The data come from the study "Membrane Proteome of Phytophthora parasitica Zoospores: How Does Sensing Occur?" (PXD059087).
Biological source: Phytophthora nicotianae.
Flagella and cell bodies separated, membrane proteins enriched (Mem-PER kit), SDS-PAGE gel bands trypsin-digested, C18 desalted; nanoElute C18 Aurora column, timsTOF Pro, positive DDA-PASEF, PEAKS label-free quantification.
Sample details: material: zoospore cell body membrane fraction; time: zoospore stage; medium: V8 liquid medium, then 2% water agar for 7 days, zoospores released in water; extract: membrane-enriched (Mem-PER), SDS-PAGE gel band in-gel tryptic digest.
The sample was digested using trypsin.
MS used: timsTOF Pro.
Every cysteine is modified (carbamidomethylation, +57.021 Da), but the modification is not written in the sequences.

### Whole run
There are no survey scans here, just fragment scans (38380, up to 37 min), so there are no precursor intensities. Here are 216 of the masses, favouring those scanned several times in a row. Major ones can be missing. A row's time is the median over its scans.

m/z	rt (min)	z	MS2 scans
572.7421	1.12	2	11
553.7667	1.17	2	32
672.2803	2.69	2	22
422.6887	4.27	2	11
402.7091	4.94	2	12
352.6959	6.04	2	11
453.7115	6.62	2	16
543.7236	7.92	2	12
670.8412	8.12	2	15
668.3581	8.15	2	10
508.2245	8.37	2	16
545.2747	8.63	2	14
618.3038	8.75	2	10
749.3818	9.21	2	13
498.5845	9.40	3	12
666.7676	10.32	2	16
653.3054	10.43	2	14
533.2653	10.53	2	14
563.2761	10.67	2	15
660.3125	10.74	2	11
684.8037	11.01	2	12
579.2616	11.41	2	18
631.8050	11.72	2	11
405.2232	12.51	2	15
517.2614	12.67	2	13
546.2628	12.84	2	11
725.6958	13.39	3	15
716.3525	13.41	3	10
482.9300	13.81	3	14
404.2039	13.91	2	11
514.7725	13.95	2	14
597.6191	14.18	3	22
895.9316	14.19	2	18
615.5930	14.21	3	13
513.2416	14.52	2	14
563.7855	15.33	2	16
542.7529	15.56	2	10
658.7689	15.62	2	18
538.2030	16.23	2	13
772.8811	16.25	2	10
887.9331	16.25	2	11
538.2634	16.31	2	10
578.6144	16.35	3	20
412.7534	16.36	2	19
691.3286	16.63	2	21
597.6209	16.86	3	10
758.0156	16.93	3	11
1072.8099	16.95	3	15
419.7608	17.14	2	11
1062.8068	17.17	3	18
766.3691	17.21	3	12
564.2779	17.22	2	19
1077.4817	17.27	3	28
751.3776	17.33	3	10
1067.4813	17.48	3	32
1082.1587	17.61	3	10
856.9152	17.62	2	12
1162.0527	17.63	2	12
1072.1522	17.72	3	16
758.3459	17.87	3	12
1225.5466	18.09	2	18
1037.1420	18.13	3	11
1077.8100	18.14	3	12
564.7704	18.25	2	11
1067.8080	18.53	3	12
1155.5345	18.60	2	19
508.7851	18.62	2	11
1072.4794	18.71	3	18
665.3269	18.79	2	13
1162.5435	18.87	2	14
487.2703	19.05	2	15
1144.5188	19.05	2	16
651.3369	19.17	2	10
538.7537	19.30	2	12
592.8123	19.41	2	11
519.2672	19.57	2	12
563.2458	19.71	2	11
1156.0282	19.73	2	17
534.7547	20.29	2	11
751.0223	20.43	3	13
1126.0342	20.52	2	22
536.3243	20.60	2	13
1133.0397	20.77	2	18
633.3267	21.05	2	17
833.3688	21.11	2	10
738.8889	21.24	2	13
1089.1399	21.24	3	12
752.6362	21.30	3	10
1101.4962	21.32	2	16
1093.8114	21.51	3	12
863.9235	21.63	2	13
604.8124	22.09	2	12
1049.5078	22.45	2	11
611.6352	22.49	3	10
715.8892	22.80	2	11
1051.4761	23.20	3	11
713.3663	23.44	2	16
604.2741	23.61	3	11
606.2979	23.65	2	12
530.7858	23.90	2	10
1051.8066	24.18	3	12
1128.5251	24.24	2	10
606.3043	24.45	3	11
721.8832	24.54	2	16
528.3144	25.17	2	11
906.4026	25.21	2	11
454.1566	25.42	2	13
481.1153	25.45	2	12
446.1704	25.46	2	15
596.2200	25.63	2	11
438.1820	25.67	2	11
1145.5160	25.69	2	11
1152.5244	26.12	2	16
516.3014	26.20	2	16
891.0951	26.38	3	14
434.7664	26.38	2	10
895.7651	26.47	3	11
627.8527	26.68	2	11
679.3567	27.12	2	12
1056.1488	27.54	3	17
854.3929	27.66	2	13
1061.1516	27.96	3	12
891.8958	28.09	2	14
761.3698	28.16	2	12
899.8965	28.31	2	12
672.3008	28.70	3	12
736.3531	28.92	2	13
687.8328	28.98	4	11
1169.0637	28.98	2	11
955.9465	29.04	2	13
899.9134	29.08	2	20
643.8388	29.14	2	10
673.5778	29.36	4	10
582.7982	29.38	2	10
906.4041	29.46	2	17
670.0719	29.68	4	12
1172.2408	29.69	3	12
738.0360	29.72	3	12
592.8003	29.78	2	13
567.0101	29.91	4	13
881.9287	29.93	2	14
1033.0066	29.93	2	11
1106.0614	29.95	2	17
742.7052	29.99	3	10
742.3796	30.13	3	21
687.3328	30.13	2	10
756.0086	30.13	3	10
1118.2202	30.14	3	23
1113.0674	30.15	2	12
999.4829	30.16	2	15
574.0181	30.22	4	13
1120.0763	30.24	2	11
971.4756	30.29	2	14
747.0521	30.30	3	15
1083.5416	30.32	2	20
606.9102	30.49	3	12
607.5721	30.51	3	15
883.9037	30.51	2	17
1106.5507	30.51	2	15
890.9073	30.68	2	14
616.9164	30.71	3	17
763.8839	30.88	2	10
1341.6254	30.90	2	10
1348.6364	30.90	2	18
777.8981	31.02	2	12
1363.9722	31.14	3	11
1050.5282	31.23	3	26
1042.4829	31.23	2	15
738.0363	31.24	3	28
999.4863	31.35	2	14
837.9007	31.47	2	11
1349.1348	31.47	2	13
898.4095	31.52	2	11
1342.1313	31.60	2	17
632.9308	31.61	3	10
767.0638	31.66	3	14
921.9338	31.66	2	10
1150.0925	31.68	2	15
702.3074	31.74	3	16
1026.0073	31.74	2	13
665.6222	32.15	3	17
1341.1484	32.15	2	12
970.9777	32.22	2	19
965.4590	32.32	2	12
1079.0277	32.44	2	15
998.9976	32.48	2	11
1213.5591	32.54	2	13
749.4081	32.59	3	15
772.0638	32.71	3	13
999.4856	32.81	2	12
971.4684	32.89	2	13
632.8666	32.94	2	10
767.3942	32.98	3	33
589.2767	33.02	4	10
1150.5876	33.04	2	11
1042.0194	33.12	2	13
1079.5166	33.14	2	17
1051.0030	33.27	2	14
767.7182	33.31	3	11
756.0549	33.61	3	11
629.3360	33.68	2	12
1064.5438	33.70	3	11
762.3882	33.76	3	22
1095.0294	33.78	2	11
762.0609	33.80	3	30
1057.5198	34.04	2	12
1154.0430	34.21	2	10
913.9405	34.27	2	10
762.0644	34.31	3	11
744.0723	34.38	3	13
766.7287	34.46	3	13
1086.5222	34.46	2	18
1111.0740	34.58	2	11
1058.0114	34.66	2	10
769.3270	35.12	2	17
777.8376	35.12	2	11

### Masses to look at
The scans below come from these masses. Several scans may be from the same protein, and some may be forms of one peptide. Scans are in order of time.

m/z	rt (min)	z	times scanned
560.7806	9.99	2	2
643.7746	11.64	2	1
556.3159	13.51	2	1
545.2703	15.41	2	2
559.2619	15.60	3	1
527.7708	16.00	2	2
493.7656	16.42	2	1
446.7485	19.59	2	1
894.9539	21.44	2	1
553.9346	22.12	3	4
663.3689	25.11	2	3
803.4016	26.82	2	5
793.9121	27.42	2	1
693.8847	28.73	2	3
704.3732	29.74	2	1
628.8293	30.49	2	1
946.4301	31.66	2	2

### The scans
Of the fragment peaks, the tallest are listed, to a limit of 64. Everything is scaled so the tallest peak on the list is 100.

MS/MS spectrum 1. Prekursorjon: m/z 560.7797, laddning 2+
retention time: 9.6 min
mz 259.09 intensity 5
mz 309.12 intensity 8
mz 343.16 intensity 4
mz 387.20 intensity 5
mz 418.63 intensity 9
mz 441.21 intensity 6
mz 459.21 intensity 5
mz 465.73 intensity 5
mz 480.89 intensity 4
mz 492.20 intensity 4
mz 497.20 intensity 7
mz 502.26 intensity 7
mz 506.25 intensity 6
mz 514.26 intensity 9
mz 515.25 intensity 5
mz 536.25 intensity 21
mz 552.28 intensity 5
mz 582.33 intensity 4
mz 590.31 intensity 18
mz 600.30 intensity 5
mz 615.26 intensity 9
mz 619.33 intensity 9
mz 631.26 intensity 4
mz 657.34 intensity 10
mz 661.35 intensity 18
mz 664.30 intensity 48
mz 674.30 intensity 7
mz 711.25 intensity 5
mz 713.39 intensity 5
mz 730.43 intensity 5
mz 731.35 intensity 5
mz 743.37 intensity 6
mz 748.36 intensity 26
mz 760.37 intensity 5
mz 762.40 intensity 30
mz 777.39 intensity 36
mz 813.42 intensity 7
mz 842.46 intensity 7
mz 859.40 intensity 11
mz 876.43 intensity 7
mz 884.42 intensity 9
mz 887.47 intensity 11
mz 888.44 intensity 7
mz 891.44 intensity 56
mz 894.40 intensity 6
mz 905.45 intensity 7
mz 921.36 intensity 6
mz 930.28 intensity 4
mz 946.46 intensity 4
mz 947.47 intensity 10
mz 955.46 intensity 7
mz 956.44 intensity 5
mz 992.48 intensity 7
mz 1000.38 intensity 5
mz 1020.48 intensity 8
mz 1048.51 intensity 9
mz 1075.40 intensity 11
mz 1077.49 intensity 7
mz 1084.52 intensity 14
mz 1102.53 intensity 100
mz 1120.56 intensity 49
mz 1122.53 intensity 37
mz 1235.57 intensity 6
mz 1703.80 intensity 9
Best candidate: ATAQELTEEK at M+1
Probability: 0.90
Could also be: n/a
Protein: malate dehydrogenase (AM587_10007696, W2NFM1)
Explained peaks: y7-NH3 = 859.40; y8 = 947.47; y5 = 619.33; y9 = 1048.51; y7 = 876.43; y4 = 506.25; y8-NH3++ = 465.73; y6-NH3 = 731.35; b9-NH3 = 956.44
Probable co-eluting peptide: QSQLQDM(ox)VR, 2+, precursor 560.77. Ions: y4 = 536.25; y6 = 777.39; y7 = 905.45; y8 = 992.48

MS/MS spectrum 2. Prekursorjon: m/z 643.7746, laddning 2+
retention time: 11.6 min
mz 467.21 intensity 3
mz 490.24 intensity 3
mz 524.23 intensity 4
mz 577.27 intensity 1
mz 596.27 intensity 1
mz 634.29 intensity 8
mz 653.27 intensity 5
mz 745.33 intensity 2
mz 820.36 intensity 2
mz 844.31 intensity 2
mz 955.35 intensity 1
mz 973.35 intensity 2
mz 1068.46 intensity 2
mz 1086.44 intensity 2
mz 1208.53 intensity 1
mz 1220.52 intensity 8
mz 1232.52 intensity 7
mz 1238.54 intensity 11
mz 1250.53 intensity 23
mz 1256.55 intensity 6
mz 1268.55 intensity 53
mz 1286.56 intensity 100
Best candidate: SLLEGEGSSGGGGR with an aluminium ion in place of three protons (+23.958 Da); the site is not settled
Probability: 0.40
Could also be: n/a
Explained peaks: precursor = 1286.56; y8 = 634.29; b6 = 653.27; b5 = 524.23; y6 = 490.24; b4 = 467.21; y10 = 820.36; y9-H2O = 745.33; y12 = 1086.44; y11 = 973.35; y11-H2O = 955.35; y7 = 577.27

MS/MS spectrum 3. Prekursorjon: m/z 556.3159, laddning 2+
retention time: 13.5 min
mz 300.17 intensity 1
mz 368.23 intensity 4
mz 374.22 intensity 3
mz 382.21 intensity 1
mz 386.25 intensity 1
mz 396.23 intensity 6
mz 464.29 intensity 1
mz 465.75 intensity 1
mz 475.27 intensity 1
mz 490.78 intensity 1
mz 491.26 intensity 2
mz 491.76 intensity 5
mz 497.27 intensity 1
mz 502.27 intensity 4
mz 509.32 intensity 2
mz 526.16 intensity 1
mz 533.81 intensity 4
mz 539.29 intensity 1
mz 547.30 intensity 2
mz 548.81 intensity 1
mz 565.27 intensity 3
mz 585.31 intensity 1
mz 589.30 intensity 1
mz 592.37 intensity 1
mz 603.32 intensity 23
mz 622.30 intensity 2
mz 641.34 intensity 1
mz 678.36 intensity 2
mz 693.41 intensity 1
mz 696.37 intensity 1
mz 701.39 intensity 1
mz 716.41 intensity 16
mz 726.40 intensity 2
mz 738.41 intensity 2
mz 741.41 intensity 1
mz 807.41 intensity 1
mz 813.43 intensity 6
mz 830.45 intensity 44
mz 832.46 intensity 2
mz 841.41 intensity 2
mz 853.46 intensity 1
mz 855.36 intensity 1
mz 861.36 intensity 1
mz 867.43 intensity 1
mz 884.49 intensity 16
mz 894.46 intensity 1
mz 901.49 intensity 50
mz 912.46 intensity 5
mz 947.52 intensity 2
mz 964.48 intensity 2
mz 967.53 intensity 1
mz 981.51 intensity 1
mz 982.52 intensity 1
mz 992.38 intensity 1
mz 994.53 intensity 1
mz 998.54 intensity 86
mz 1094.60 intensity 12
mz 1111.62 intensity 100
Best candidate: LPANLTQAQR
Probability: 0.99
Could also be: n/a
Protein: 6-phosphogluconate dehydrogenase, decarboxylating (L917_08051, W2LB39)
Explained peaks: precursor = 1111.62; y9 = 998.54; y8 = 901.49; y7 = 830.45; y5 = 603.32; y6 = 716.41; b4 = 396.23; a4 = 368.23; y4 = 502.27; y3 = 374.22; y9-NH3++ = 491.26; b7 = 738.41; y5-H2O = 585.31; y9-NH3 isotope = 982.52; y9-NH3 = 981.51

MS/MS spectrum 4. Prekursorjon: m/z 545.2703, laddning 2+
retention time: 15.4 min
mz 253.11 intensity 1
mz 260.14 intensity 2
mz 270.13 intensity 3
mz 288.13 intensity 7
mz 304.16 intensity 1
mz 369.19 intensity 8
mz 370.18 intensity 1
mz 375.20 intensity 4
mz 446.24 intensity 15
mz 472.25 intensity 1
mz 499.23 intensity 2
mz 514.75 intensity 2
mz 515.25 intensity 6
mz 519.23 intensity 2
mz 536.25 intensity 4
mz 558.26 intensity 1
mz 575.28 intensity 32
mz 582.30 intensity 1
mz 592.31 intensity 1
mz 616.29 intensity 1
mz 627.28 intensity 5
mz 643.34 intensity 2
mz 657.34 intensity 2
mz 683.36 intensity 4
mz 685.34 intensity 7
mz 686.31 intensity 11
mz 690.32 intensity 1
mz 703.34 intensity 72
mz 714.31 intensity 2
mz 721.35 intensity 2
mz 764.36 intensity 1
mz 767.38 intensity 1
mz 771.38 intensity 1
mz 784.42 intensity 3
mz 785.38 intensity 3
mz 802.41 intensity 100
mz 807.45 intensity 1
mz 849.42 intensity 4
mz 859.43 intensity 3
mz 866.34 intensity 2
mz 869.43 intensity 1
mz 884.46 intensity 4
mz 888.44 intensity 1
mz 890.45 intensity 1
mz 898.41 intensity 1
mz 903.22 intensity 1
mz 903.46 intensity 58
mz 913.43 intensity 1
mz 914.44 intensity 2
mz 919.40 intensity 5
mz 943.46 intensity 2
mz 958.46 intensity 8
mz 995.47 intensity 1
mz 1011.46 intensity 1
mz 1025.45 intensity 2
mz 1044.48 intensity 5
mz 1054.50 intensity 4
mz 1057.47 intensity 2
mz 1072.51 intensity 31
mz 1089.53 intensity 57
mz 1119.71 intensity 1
Best candidate: WTVQEAAER
Probability: 0.99
Could also be: n/a
Protein: 6-phosphogluconate dehydrogenase, decarboxylating (L917_08051, W2LB39)
Explained peaks: y7 = 802.41; y6 = 703.34; y8 = 903.46; precursor = 1089.53; y5 = 575.28; y4 = 446.24; y6-NH3 = 686.31; b3-H2O = 369.19; b2 = 288.13; b5-NH3 = 627.28; y3 = 375.20; y7-NH3 = 785.38; a2 = 260.14; y2 = 304.16

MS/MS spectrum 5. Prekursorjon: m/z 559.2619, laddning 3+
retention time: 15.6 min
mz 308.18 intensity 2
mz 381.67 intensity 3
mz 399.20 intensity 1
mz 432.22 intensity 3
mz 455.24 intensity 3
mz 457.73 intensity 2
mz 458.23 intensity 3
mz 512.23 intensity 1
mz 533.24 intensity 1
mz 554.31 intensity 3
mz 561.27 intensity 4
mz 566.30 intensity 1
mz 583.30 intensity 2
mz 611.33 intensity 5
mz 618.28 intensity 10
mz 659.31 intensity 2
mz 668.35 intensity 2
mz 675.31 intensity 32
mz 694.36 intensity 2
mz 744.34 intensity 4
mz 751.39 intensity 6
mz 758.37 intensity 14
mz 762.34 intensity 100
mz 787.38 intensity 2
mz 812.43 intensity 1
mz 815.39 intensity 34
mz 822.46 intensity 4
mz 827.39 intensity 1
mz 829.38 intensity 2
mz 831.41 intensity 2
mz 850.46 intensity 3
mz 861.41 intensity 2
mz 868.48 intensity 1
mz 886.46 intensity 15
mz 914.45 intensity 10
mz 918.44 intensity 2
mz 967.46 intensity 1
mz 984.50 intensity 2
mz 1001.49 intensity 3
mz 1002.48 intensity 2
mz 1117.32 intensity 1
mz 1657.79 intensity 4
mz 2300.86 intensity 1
Best candidate: GIHFVGM(ox)GVSGGEEGAR
Probability: 0.99
Could also be: n/a
Protein: 6-phosphogluconate dehydrogenase, decarboxylating (L917_08051, W2LB39)
Explained peaks: y8 = 762.34; b8 = 815.39; y7 = 675.31; a9 = 886.46; b7 = 758.37; b9 = 914.45; y6 = 618.28; b8-CH4SO = 751.39; b6 = 611.33; y5 = 561.27; b10 = 1001.49; y8++ = 381.67; b4 = 455.24; b5 = 554.31; y4 = 432.22; b9-CH4SO = 850.46; y10 = 918.44; b3 = 308.18; b9++ = 457.73; y9 = 861.41; y11++ = 533.24

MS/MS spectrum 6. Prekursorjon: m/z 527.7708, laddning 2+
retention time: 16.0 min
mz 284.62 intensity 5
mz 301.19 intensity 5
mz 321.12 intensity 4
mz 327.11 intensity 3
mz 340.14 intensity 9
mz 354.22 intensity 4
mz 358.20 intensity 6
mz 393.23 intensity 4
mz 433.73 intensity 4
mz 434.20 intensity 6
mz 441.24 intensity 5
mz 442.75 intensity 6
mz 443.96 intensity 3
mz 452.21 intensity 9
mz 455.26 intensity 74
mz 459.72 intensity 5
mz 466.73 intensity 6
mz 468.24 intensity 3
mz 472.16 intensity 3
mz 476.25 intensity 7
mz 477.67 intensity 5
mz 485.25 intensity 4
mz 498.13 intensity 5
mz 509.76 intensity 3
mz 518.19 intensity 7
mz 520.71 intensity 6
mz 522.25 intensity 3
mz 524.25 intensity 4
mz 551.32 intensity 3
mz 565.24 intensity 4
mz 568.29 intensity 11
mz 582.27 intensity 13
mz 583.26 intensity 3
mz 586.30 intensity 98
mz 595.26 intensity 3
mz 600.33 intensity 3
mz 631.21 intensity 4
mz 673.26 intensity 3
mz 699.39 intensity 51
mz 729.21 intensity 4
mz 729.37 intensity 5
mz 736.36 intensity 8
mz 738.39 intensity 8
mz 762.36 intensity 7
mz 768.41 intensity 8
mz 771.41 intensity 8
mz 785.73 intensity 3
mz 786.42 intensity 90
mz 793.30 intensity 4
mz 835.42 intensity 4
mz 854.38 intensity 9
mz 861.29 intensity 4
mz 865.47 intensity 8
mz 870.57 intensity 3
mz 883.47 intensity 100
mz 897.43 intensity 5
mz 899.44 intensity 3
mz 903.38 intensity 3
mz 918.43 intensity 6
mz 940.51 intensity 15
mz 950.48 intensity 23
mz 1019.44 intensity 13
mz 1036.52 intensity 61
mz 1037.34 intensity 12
Best candidate: NGPSLMPGGPK
Probability: 0.99
Could also be: n/a
Protein: 6-phosphogluconate dehydrogenase, decarboxylating (L917_08051, W2LB39)
Explained peaks: y9 = 883.47; y6 = 586.30; y8 = 786.42; y5 = 455.26; y7 = 699.39; b6-H2O = 582.27; b5-NH3 = 452.21; y9-H2O = 865.47; y8-H2O = 768.41; y3 = 301.19; y9-NH3++ = 433.73; b6-NH3 = 583.26

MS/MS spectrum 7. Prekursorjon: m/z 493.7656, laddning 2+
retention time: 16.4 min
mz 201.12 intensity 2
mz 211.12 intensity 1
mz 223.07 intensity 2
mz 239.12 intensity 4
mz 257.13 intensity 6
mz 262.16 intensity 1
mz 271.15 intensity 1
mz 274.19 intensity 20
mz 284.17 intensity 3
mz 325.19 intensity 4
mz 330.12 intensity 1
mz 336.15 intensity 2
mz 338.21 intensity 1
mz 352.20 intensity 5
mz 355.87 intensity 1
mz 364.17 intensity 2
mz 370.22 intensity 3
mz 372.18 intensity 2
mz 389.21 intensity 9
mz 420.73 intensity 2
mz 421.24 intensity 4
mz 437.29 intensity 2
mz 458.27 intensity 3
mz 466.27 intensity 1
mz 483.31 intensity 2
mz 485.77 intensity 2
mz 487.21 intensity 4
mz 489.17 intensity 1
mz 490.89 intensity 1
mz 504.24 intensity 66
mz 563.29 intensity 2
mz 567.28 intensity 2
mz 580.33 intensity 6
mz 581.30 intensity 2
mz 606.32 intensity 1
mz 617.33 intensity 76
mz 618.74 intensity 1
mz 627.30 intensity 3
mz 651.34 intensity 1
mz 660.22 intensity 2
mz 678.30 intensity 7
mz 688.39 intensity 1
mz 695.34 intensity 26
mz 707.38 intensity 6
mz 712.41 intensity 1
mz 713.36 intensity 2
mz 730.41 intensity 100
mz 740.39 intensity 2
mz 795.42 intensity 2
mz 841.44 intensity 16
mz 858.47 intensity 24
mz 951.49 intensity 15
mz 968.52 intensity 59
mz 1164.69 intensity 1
Best candidate: QQLIDDVR
Probability: 0.99
Could also be: n/a
Protein: 6-phosphogluconate dehydrogenase, decarboxylating (L917_08051, W2LB39)
Explained peaks: y6 = 730.41; y5 = 617.33; y4 = 504.24; b6-H2O = 695.34; y7 = 858.47; y2 = 274.19; y7-NH3 = 841.44; y3 = 389.21; b2 = 257.13; b3-H2O = 352.20; y4-NH3 = 487.21; b2-H2O = 239.12; y3-NH3 = 372.18; b6 = 713.36; b5-NH3 = 581.30; y7-H2O++ = 420.73; b4-NH3 = 466.27; y6-H2O = 712.41

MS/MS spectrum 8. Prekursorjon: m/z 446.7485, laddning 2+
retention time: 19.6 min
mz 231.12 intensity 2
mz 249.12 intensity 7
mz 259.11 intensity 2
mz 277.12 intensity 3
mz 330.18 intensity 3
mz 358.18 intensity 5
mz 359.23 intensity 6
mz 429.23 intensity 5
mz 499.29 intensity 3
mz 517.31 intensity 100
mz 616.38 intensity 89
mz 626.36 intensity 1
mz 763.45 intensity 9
Best candidate: EFVASLAR
Probability: 0.85
Could also be: EFVSGVVR - 0.10
Protein: 6-phosphogluconate dehydrogenase, decarboxylating (L917_08051, W2LB39)
Explained peaks, assuming the first: y5 = 517.31; y6 = 616.38; y7 = 763.45; a2 = 249.12; y3 = 359.23; b3-H2O = 358.18; y5-H2O = 499.29; b2 = 277.12; b2-H2O = 259.11

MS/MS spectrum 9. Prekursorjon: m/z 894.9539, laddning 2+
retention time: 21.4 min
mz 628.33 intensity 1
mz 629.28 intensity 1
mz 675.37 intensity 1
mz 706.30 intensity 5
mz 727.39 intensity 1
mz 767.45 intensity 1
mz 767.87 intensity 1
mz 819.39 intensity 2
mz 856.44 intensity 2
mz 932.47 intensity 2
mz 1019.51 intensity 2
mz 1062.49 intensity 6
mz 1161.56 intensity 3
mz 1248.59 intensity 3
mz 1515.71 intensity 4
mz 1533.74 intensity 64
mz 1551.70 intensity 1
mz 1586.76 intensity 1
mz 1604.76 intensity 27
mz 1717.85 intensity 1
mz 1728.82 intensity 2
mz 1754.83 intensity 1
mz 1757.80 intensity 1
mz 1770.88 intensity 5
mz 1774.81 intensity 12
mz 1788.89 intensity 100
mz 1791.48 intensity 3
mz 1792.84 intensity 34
Best candidate: ALAPTSSVEEETQAEVK
Probability: 0.99
Could also be: n/a
Protein: Importin protein (AM587_10015889, W2J7F9)
Explained peaks: precursor = 1788.89; y14 = 1533.74; y15 = 1604.76; y9 = 1062.49; y14-H2O = 1515.71; y10 = 1161.56; y11 = 1248.59; b9 = 856.44; y6 = 675.37; b8 = 727.39; y16 = 1717.85; b7 = 628.33; y15-H2O = 1586.76

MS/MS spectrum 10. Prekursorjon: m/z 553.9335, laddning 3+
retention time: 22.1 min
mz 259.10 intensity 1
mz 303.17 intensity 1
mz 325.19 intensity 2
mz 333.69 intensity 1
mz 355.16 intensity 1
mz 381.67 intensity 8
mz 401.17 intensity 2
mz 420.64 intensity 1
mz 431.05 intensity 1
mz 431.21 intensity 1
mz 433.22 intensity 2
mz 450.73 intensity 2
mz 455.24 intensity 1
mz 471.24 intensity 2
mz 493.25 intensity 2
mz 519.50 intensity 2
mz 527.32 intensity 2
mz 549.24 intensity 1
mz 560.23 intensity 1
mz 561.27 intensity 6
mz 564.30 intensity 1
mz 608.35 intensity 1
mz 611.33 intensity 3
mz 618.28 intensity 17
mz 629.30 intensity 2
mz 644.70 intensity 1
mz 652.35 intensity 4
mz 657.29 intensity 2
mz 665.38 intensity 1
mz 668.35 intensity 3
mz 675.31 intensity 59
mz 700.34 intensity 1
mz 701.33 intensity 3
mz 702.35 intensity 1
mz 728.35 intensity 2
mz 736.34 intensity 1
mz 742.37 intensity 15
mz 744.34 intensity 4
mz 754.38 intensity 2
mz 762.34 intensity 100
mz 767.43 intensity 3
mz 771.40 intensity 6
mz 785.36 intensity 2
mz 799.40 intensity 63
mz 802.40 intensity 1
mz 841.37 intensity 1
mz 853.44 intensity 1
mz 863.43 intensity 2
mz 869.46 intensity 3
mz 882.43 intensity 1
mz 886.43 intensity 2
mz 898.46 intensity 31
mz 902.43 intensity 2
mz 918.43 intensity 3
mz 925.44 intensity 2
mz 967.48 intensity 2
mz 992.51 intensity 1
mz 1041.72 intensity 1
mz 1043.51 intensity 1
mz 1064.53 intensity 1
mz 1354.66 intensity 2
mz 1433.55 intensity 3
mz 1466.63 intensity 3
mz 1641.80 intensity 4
Compared with scan 5, the neutral mass is about 15.99 Da lighter. Shared peaks include scan 5's b4, b6, y5, y6, y7, y8, y8++ and y10. Shifted by that mass: scan 5's b7 to 742.37, b8 to 799.40, b9 to 898.46.
Best candidate: GIHFVGMGVSGGEEGAR
Probability: 0.99
Could also be: n/a
Protein: 6-phosphogluconate dehydrogenase, decarboxylating (L917_08051, W2LB39)
Explained peaks: y8 = 762.34; b8 = 799.40; y7 = 675.31; b9 = 898.46; y6 = 618.28; b7 = 742.37; y8++ = 381.67; a8 = 771.40; y5 = 561.27; y8-H2O = 744.34; y10 = 918.43; b6 = 611.33; b10++ = 493.25; y7-H2O = 657.29; b10-H2O = 967.48; y9++ = 431.21; y3 = 303.17; internal EE = 259.10; b4 = 455.24; y15-H2O++ = 736.34

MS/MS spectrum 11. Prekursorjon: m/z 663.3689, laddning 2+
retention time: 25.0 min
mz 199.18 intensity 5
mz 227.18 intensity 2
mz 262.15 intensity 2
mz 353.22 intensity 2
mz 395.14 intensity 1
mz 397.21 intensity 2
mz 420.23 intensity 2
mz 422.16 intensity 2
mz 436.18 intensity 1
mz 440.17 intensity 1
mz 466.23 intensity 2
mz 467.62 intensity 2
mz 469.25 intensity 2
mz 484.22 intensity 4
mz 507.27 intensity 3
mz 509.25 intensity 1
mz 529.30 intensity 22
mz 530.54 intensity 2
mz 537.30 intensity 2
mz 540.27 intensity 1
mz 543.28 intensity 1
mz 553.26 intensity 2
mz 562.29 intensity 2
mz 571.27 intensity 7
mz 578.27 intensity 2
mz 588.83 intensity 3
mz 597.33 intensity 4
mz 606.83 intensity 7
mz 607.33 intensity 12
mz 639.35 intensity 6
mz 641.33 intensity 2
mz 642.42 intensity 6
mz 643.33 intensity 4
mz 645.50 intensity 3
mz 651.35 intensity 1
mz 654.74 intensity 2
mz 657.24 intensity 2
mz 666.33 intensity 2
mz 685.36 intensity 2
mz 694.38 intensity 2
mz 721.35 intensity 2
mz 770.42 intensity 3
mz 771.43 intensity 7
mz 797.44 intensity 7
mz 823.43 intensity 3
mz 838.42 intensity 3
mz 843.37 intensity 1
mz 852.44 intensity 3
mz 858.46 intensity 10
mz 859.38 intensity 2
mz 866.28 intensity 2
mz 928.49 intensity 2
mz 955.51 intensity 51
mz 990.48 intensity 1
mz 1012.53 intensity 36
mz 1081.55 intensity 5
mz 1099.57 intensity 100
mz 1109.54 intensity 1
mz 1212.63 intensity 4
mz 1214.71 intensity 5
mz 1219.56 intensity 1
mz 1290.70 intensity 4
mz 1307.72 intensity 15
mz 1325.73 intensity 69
Best candidate: ILSGPSEIPAVDK
Probability: 0.99
Could also be: n/a
Protein: 6-phosphogluconate dehydrogenase, decarboxylating (L917_08051, W2LB39)
Explained peaks: y11 = 1099.57; precursor = 1325.73; y9 = 955.51; y10 = 1012.53; y5 = 529.30; y8 = 858.46; b8 = 797.44; y12++ = 606.83; y7 = 771.43; y11-H2O = 1081.55; y12 = 1212.63; b4-H2O = 353.22; y9-H2O++ = 469.25; b6-H2O = 537.30; b2 = 227.18

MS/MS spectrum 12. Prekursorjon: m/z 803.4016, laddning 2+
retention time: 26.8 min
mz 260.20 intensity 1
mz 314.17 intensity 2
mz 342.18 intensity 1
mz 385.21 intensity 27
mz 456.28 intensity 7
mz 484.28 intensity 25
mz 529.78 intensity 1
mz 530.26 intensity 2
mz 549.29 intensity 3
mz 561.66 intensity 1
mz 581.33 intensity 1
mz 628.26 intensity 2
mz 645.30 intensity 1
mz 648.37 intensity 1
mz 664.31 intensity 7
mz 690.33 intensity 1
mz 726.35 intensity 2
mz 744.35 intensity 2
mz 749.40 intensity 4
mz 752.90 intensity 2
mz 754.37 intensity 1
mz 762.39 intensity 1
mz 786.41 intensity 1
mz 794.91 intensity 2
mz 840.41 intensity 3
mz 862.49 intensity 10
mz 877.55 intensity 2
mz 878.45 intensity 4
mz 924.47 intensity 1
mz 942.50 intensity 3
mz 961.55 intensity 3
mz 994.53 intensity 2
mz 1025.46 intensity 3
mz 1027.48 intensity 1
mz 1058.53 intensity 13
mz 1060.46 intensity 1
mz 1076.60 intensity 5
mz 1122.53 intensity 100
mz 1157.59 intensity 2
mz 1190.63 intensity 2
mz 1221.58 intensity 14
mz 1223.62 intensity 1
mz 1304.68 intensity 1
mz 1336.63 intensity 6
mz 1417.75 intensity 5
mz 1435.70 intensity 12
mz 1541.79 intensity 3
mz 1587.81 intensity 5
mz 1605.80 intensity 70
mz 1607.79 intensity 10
Best candidate: unassigned
A peptide near this m/z would explain some peaks: TSLNNDVLTSTEAIK, 2+, precursor 803.42. Ions: y2 = 260.20; b5 = 530.26; b7 = 744.35; y7 = 749.40; y8 = 862.49; y9 = 961.55; y11 = 1190.63; y13 = 1417.75

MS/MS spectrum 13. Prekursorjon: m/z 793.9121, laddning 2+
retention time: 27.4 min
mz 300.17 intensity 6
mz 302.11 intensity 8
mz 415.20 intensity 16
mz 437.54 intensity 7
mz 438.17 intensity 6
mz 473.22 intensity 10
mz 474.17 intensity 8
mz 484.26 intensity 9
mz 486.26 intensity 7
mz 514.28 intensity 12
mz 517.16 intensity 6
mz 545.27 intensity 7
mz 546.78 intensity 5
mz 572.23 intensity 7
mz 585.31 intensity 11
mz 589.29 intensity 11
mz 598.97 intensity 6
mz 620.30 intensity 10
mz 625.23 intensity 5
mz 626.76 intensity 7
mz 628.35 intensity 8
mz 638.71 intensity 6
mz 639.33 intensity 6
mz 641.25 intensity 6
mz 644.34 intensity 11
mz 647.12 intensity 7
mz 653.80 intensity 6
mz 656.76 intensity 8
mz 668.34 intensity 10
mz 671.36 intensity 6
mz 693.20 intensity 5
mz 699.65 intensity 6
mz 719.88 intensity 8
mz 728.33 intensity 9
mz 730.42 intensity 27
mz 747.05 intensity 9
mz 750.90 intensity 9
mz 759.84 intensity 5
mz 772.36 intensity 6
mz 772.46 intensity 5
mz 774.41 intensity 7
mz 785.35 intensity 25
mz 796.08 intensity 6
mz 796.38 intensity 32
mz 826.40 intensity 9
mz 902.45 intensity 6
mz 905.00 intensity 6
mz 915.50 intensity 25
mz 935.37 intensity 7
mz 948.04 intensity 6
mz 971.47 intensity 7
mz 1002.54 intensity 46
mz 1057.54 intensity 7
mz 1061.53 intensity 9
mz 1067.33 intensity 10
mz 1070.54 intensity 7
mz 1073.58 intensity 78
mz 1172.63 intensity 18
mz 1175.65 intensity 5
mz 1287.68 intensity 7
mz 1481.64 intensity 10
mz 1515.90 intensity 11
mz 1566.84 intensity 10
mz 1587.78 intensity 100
Best candidate: IWDVASGQNVQTLR
Probability: 0.99
Could also be: n/a
Protein: Dynein assembly factor with WDR repeat domains 1 (AM587_10014347, A0A0W8C2A9)
Explained peaks: y10 = 1073.58; y9 = 1002.54; y6 = 730.42; y8 = 915.50; y11 = 1172.63; b3 = 415.20; b4 = 514.28; b5 = 585.31; y12++ = 644.34; b10 = 1070.54; y12 = 1287.68; b9 = 971.47; b2 = 300.17

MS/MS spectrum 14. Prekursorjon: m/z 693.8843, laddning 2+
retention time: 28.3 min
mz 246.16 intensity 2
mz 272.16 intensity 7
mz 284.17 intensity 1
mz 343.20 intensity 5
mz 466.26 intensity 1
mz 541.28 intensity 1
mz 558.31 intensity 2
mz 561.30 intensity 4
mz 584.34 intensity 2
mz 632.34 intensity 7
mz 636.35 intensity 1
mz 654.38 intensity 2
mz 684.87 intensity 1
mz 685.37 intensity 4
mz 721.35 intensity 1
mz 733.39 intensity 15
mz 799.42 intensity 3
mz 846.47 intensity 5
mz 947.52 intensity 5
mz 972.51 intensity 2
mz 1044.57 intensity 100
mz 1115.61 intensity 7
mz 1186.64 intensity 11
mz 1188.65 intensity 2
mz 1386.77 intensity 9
Best candidate: SIAAPTITASLDAR
Probability: 0.99
Could also be: n/a
Protein: 6-phosphogluconate dehydrogenase, decarboxylating (L917_08051, W2LB39)
Explained peaks: y10 = 1044.57; y7 = 733.39; y12 = 1186.64; y6 = 632.34; y11 = 1115.61; b3 = 272.16; y9 = 947.52; y8 = 846.47; b4 = 343.20; precursor-NH3++ = 685.37; y5 = 561.30; b7 = 654.38; y2 = 246.16; y11++ = 558.31; precursor-H2O++ = 684.87

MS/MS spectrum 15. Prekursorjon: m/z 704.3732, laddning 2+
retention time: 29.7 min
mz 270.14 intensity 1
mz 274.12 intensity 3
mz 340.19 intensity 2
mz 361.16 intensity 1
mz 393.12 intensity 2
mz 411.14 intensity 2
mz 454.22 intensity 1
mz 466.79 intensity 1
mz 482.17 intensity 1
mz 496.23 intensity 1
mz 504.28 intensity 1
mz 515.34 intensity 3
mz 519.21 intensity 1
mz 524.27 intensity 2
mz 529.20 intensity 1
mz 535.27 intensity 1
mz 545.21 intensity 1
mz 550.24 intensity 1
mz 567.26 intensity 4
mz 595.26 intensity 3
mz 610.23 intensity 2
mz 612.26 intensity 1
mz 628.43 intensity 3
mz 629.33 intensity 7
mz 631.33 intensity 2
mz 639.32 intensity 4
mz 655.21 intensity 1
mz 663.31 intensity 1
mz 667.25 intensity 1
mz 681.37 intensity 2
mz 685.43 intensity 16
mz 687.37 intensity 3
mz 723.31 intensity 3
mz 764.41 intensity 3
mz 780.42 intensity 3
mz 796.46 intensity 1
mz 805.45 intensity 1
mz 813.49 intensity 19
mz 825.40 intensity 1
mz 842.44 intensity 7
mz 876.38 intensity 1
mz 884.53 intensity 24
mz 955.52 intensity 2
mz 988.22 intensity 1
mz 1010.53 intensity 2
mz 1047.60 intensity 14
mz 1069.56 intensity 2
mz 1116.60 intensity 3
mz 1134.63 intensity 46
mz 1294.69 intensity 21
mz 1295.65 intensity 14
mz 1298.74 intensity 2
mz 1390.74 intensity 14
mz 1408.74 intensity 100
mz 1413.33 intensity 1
Best candidate: ICSYAQGLNLIR
Probability: 0.99
Could also be: n/a
Protein: 6-phosphogluconate dehydrogenase, decarboxylating (L917_08051, W2LB39)
Explained peaks: y10 = 1134.63; y8 = 884.53; y7 = 813.49; y6 = 685.43; y9 = 1047.60; a5 = 567.26; y11-NH3++ = 639.32; y10-H2O = 1116.60; b2 = 274.12; b5 = 595.26; b6 = 723.31; y4 = 515.34; internal CSYA = 482.17; b8-NH3 = 876.38; b3 = 361.16; y7-NH3 = 796.46

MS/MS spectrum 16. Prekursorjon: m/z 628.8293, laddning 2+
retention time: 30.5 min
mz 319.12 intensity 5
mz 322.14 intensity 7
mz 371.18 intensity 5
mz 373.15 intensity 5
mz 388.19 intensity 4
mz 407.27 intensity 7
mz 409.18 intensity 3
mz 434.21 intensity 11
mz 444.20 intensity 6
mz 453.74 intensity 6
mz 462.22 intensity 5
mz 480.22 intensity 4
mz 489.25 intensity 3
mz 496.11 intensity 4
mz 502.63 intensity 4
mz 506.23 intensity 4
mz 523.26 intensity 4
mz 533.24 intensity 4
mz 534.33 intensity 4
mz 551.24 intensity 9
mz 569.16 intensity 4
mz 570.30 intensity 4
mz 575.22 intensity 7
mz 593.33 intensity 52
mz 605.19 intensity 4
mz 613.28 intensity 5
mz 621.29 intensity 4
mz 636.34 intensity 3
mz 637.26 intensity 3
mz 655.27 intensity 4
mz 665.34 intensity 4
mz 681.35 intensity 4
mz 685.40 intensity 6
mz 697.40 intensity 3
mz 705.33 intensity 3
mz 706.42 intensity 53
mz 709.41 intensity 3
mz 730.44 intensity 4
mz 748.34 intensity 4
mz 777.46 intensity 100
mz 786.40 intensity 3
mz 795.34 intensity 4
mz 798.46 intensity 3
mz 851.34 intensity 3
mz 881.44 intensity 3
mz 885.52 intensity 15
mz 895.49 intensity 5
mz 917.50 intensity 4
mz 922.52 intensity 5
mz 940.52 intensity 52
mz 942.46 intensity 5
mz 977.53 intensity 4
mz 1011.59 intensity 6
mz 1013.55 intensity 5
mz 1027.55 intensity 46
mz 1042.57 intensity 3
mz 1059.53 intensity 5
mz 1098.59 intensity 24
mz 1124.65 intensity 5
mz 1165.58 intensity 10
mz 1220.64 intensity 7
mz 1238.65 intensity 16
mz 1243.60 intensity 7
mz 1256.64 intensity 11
Best candidate: ASASYAIGEFIK
Probability: 0.99
Could also be: n/a
Protein: Importin protein (AM587_10015889, W2J7F9)
Explained peaks: y7 = 777.46; y6 = 706.42; y8 = 940.52; y5 = 593.33; y9 = 1027.55; y10 = 1098.59; b6 = 551.24; y3 = 407.27; internal ASY = 322.14; y8-H2O = 922.52; a6 = 523.26; b6-H2O = 533.24

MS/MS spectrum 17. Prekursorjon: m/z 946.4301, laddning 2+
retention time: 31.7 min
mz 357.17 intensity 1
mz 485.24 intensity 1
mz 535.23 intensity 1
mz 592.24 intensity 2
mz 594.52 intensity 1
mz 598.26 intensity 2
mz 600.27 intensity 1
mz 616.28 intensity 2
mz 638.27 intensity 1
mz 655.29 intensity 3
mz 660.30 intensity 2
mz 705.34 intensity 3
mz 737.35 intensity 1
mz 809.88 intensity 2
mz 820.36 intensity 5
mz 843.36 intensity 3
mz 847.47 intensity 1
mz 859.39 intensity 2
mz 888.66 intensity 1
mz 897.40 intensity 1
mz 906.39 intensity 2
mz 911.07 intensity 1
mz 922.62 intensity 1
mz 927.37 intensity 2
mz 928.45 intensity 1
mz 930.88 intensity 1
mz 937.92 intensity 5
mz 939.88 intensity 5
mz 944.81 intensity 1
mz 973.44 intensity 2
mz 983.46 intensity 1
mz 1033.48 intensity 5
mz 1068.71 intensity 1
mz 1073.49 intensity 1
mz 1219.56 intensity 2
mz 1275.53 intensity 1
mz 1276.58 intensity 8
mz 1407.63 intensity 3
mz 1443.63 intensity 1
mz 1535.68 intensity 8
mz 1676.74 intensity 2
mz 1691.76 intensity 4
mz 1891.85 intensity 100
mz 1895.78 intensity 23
Best candidate: EAGVQMGWNVDLGECAR
Probability: 0.99
Could also be: n/a
Protein: 6-phosphogluconate dehydrogenase, decarboxylating (L917_08051, W2LB39)
Explained peaks: precursor = 1891.85; y13 = 1535.68; y11 = 1276.58; y7 = 820.36; y9 = 1033.48; precursor-NH3++ = 937.92; y15 = 1691.76; y6 = 705.34; b7-H2O = 655.29; y12 = 1407.63; b8 = 859.39; b6 = 616.28; y10 = 1219.56; y5 = 592.24; b6-H2O = 598.26; y4 = 535.23; b5 = 485.24; b4 = 357.17

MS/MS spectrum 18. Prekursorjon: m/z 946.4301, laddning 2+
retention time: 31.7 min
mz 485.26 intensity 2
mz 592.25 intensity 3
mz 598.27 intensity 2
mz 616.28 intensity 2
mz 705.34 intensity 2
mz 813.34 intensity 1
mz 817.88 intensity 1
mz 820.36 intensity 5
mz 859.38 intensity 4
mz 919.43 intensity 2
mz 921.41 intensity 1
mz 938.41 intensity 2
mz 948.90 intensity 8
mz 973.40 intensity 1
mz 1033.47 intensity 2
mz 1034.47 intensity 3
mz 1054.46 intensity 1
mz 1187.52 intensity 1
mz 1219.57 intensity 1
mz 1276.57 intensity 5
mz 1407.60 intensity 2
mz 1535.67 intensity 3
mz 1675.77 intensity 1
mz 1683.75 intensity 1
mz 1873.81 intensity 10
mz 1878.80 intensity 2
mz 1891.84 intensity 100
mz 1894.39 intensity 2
The same precursor as scan 17 and at about the same time. Shared peaks include scan 17's b8, y5, y6, y7, y9, y11, y12 and y13.
Best candidate: EAGVQMGWNVDLGECAR
Probability: 0.99
Could also be: n/a
Protein: 6-phosphogluconate dehydrogenase, decarboxylating (L917_08051, W2LB39)
Explained peaks: precursor = 1891.84; y11 = 1276.57; y7 = 820.36; b8 = 859.38; y5 = 592.25; y13 = 1535.67; y12 = 1407.60; b6 = 616.28; y9 = 1033.47; b6-H2O = 598.27; y6 = 705.34; y8 = 919.43; b11 = 1187.52; y14++ = 817.88

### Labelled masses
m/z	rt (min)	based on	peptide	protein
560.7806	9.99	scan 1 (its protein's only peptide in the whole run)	ATAQELTEEK at M+1	malate dehydrogenase (W2NFM1) (rests on one peptide)
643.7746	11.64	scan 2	SLLEGEGSSGGGGR with an aluminium ion in place of three protons (+23.958 Da) (unlocalised) (only a guess)	-
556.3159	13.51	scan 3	LPANLTQAQR	6-phosphogluconate dehydrogenase, decarboxylating (W2LB39)
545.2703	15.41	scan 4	WTVQEAAER	6-phosphogluconate dehydrogenase, decarboxylating (W2LB39)
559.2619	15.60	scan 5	GIHFVGM(ox)GVSGGEEGAR	6-phosphogluconate dehydrogenase, decarboxylating (W2LB39)
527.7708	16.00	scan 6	NGPSLMPGGPK	6-phosphogluconate dehydrogenase, decarboxylating (W2LB39)
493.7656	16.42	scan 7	QQLIDDVR	6-phosphogluconate dehydrogenase, decarboxylating (W2LB39)
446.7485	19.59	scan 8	EFVASLAR	6-phosphogluconate dehydrogenase, decarboxylating (W2LB39)
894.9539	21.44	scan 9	ALAPTSSVEEETQAEVK	Importin protein (W2J7F9)
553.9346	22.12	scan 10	GIHFVGMGVSGGEEGAR	6-phosphogluconate dehydrogenase, decarboxylating (W2LB39)
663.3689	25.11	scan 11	ILSGPSEIPAVDK	6-phosphogluconate dehydrogenase, decarboxylating (W2LB39)
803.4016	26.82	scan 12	unlabelled	-
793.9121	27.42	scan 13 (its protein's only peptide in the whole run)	IWDVASGQNVQTLR	Dynein assembly factor with WDR repeat domains 1 (A0A0W8C2A9) (rests on one peptide)
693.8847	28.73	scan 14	SIAAPTITASLDAR	6-phosphogluconate dehydrogenase, decarboxylating (W2LB39)
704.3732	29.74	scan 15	ICSYAQGLNLIR	6-phosphogluconate dehydrogenase, decarboxylating (W2LB39)
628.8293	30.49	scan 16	ASASYAIGEFIK	Importin protein (W2J7F9)
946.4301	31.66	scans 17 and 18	EAGVQMGWNVDLGECAR	6-phosphogluconate dehydrogenase, decarboxylating (W2LB39)

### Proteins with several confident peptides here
- Scans 3, 4, 5, 6, 7, 8, 10, 11, 14, 15, 17 and 18: 10 peptides of 6-phosphogluconate dehydrogenase, decarboxylating (L917_08051, W2LB39). These scans cover residues 98-105, 158-185, 305-327, 342-362, 370-398 and 476-485 of its 524 residues.
- Scans 9 and 16: 2 peptides of Importin protein (AM587_10015889, W2J7F9). These scans cover residues 270-281 and 1029-1045 of its 1079 residues.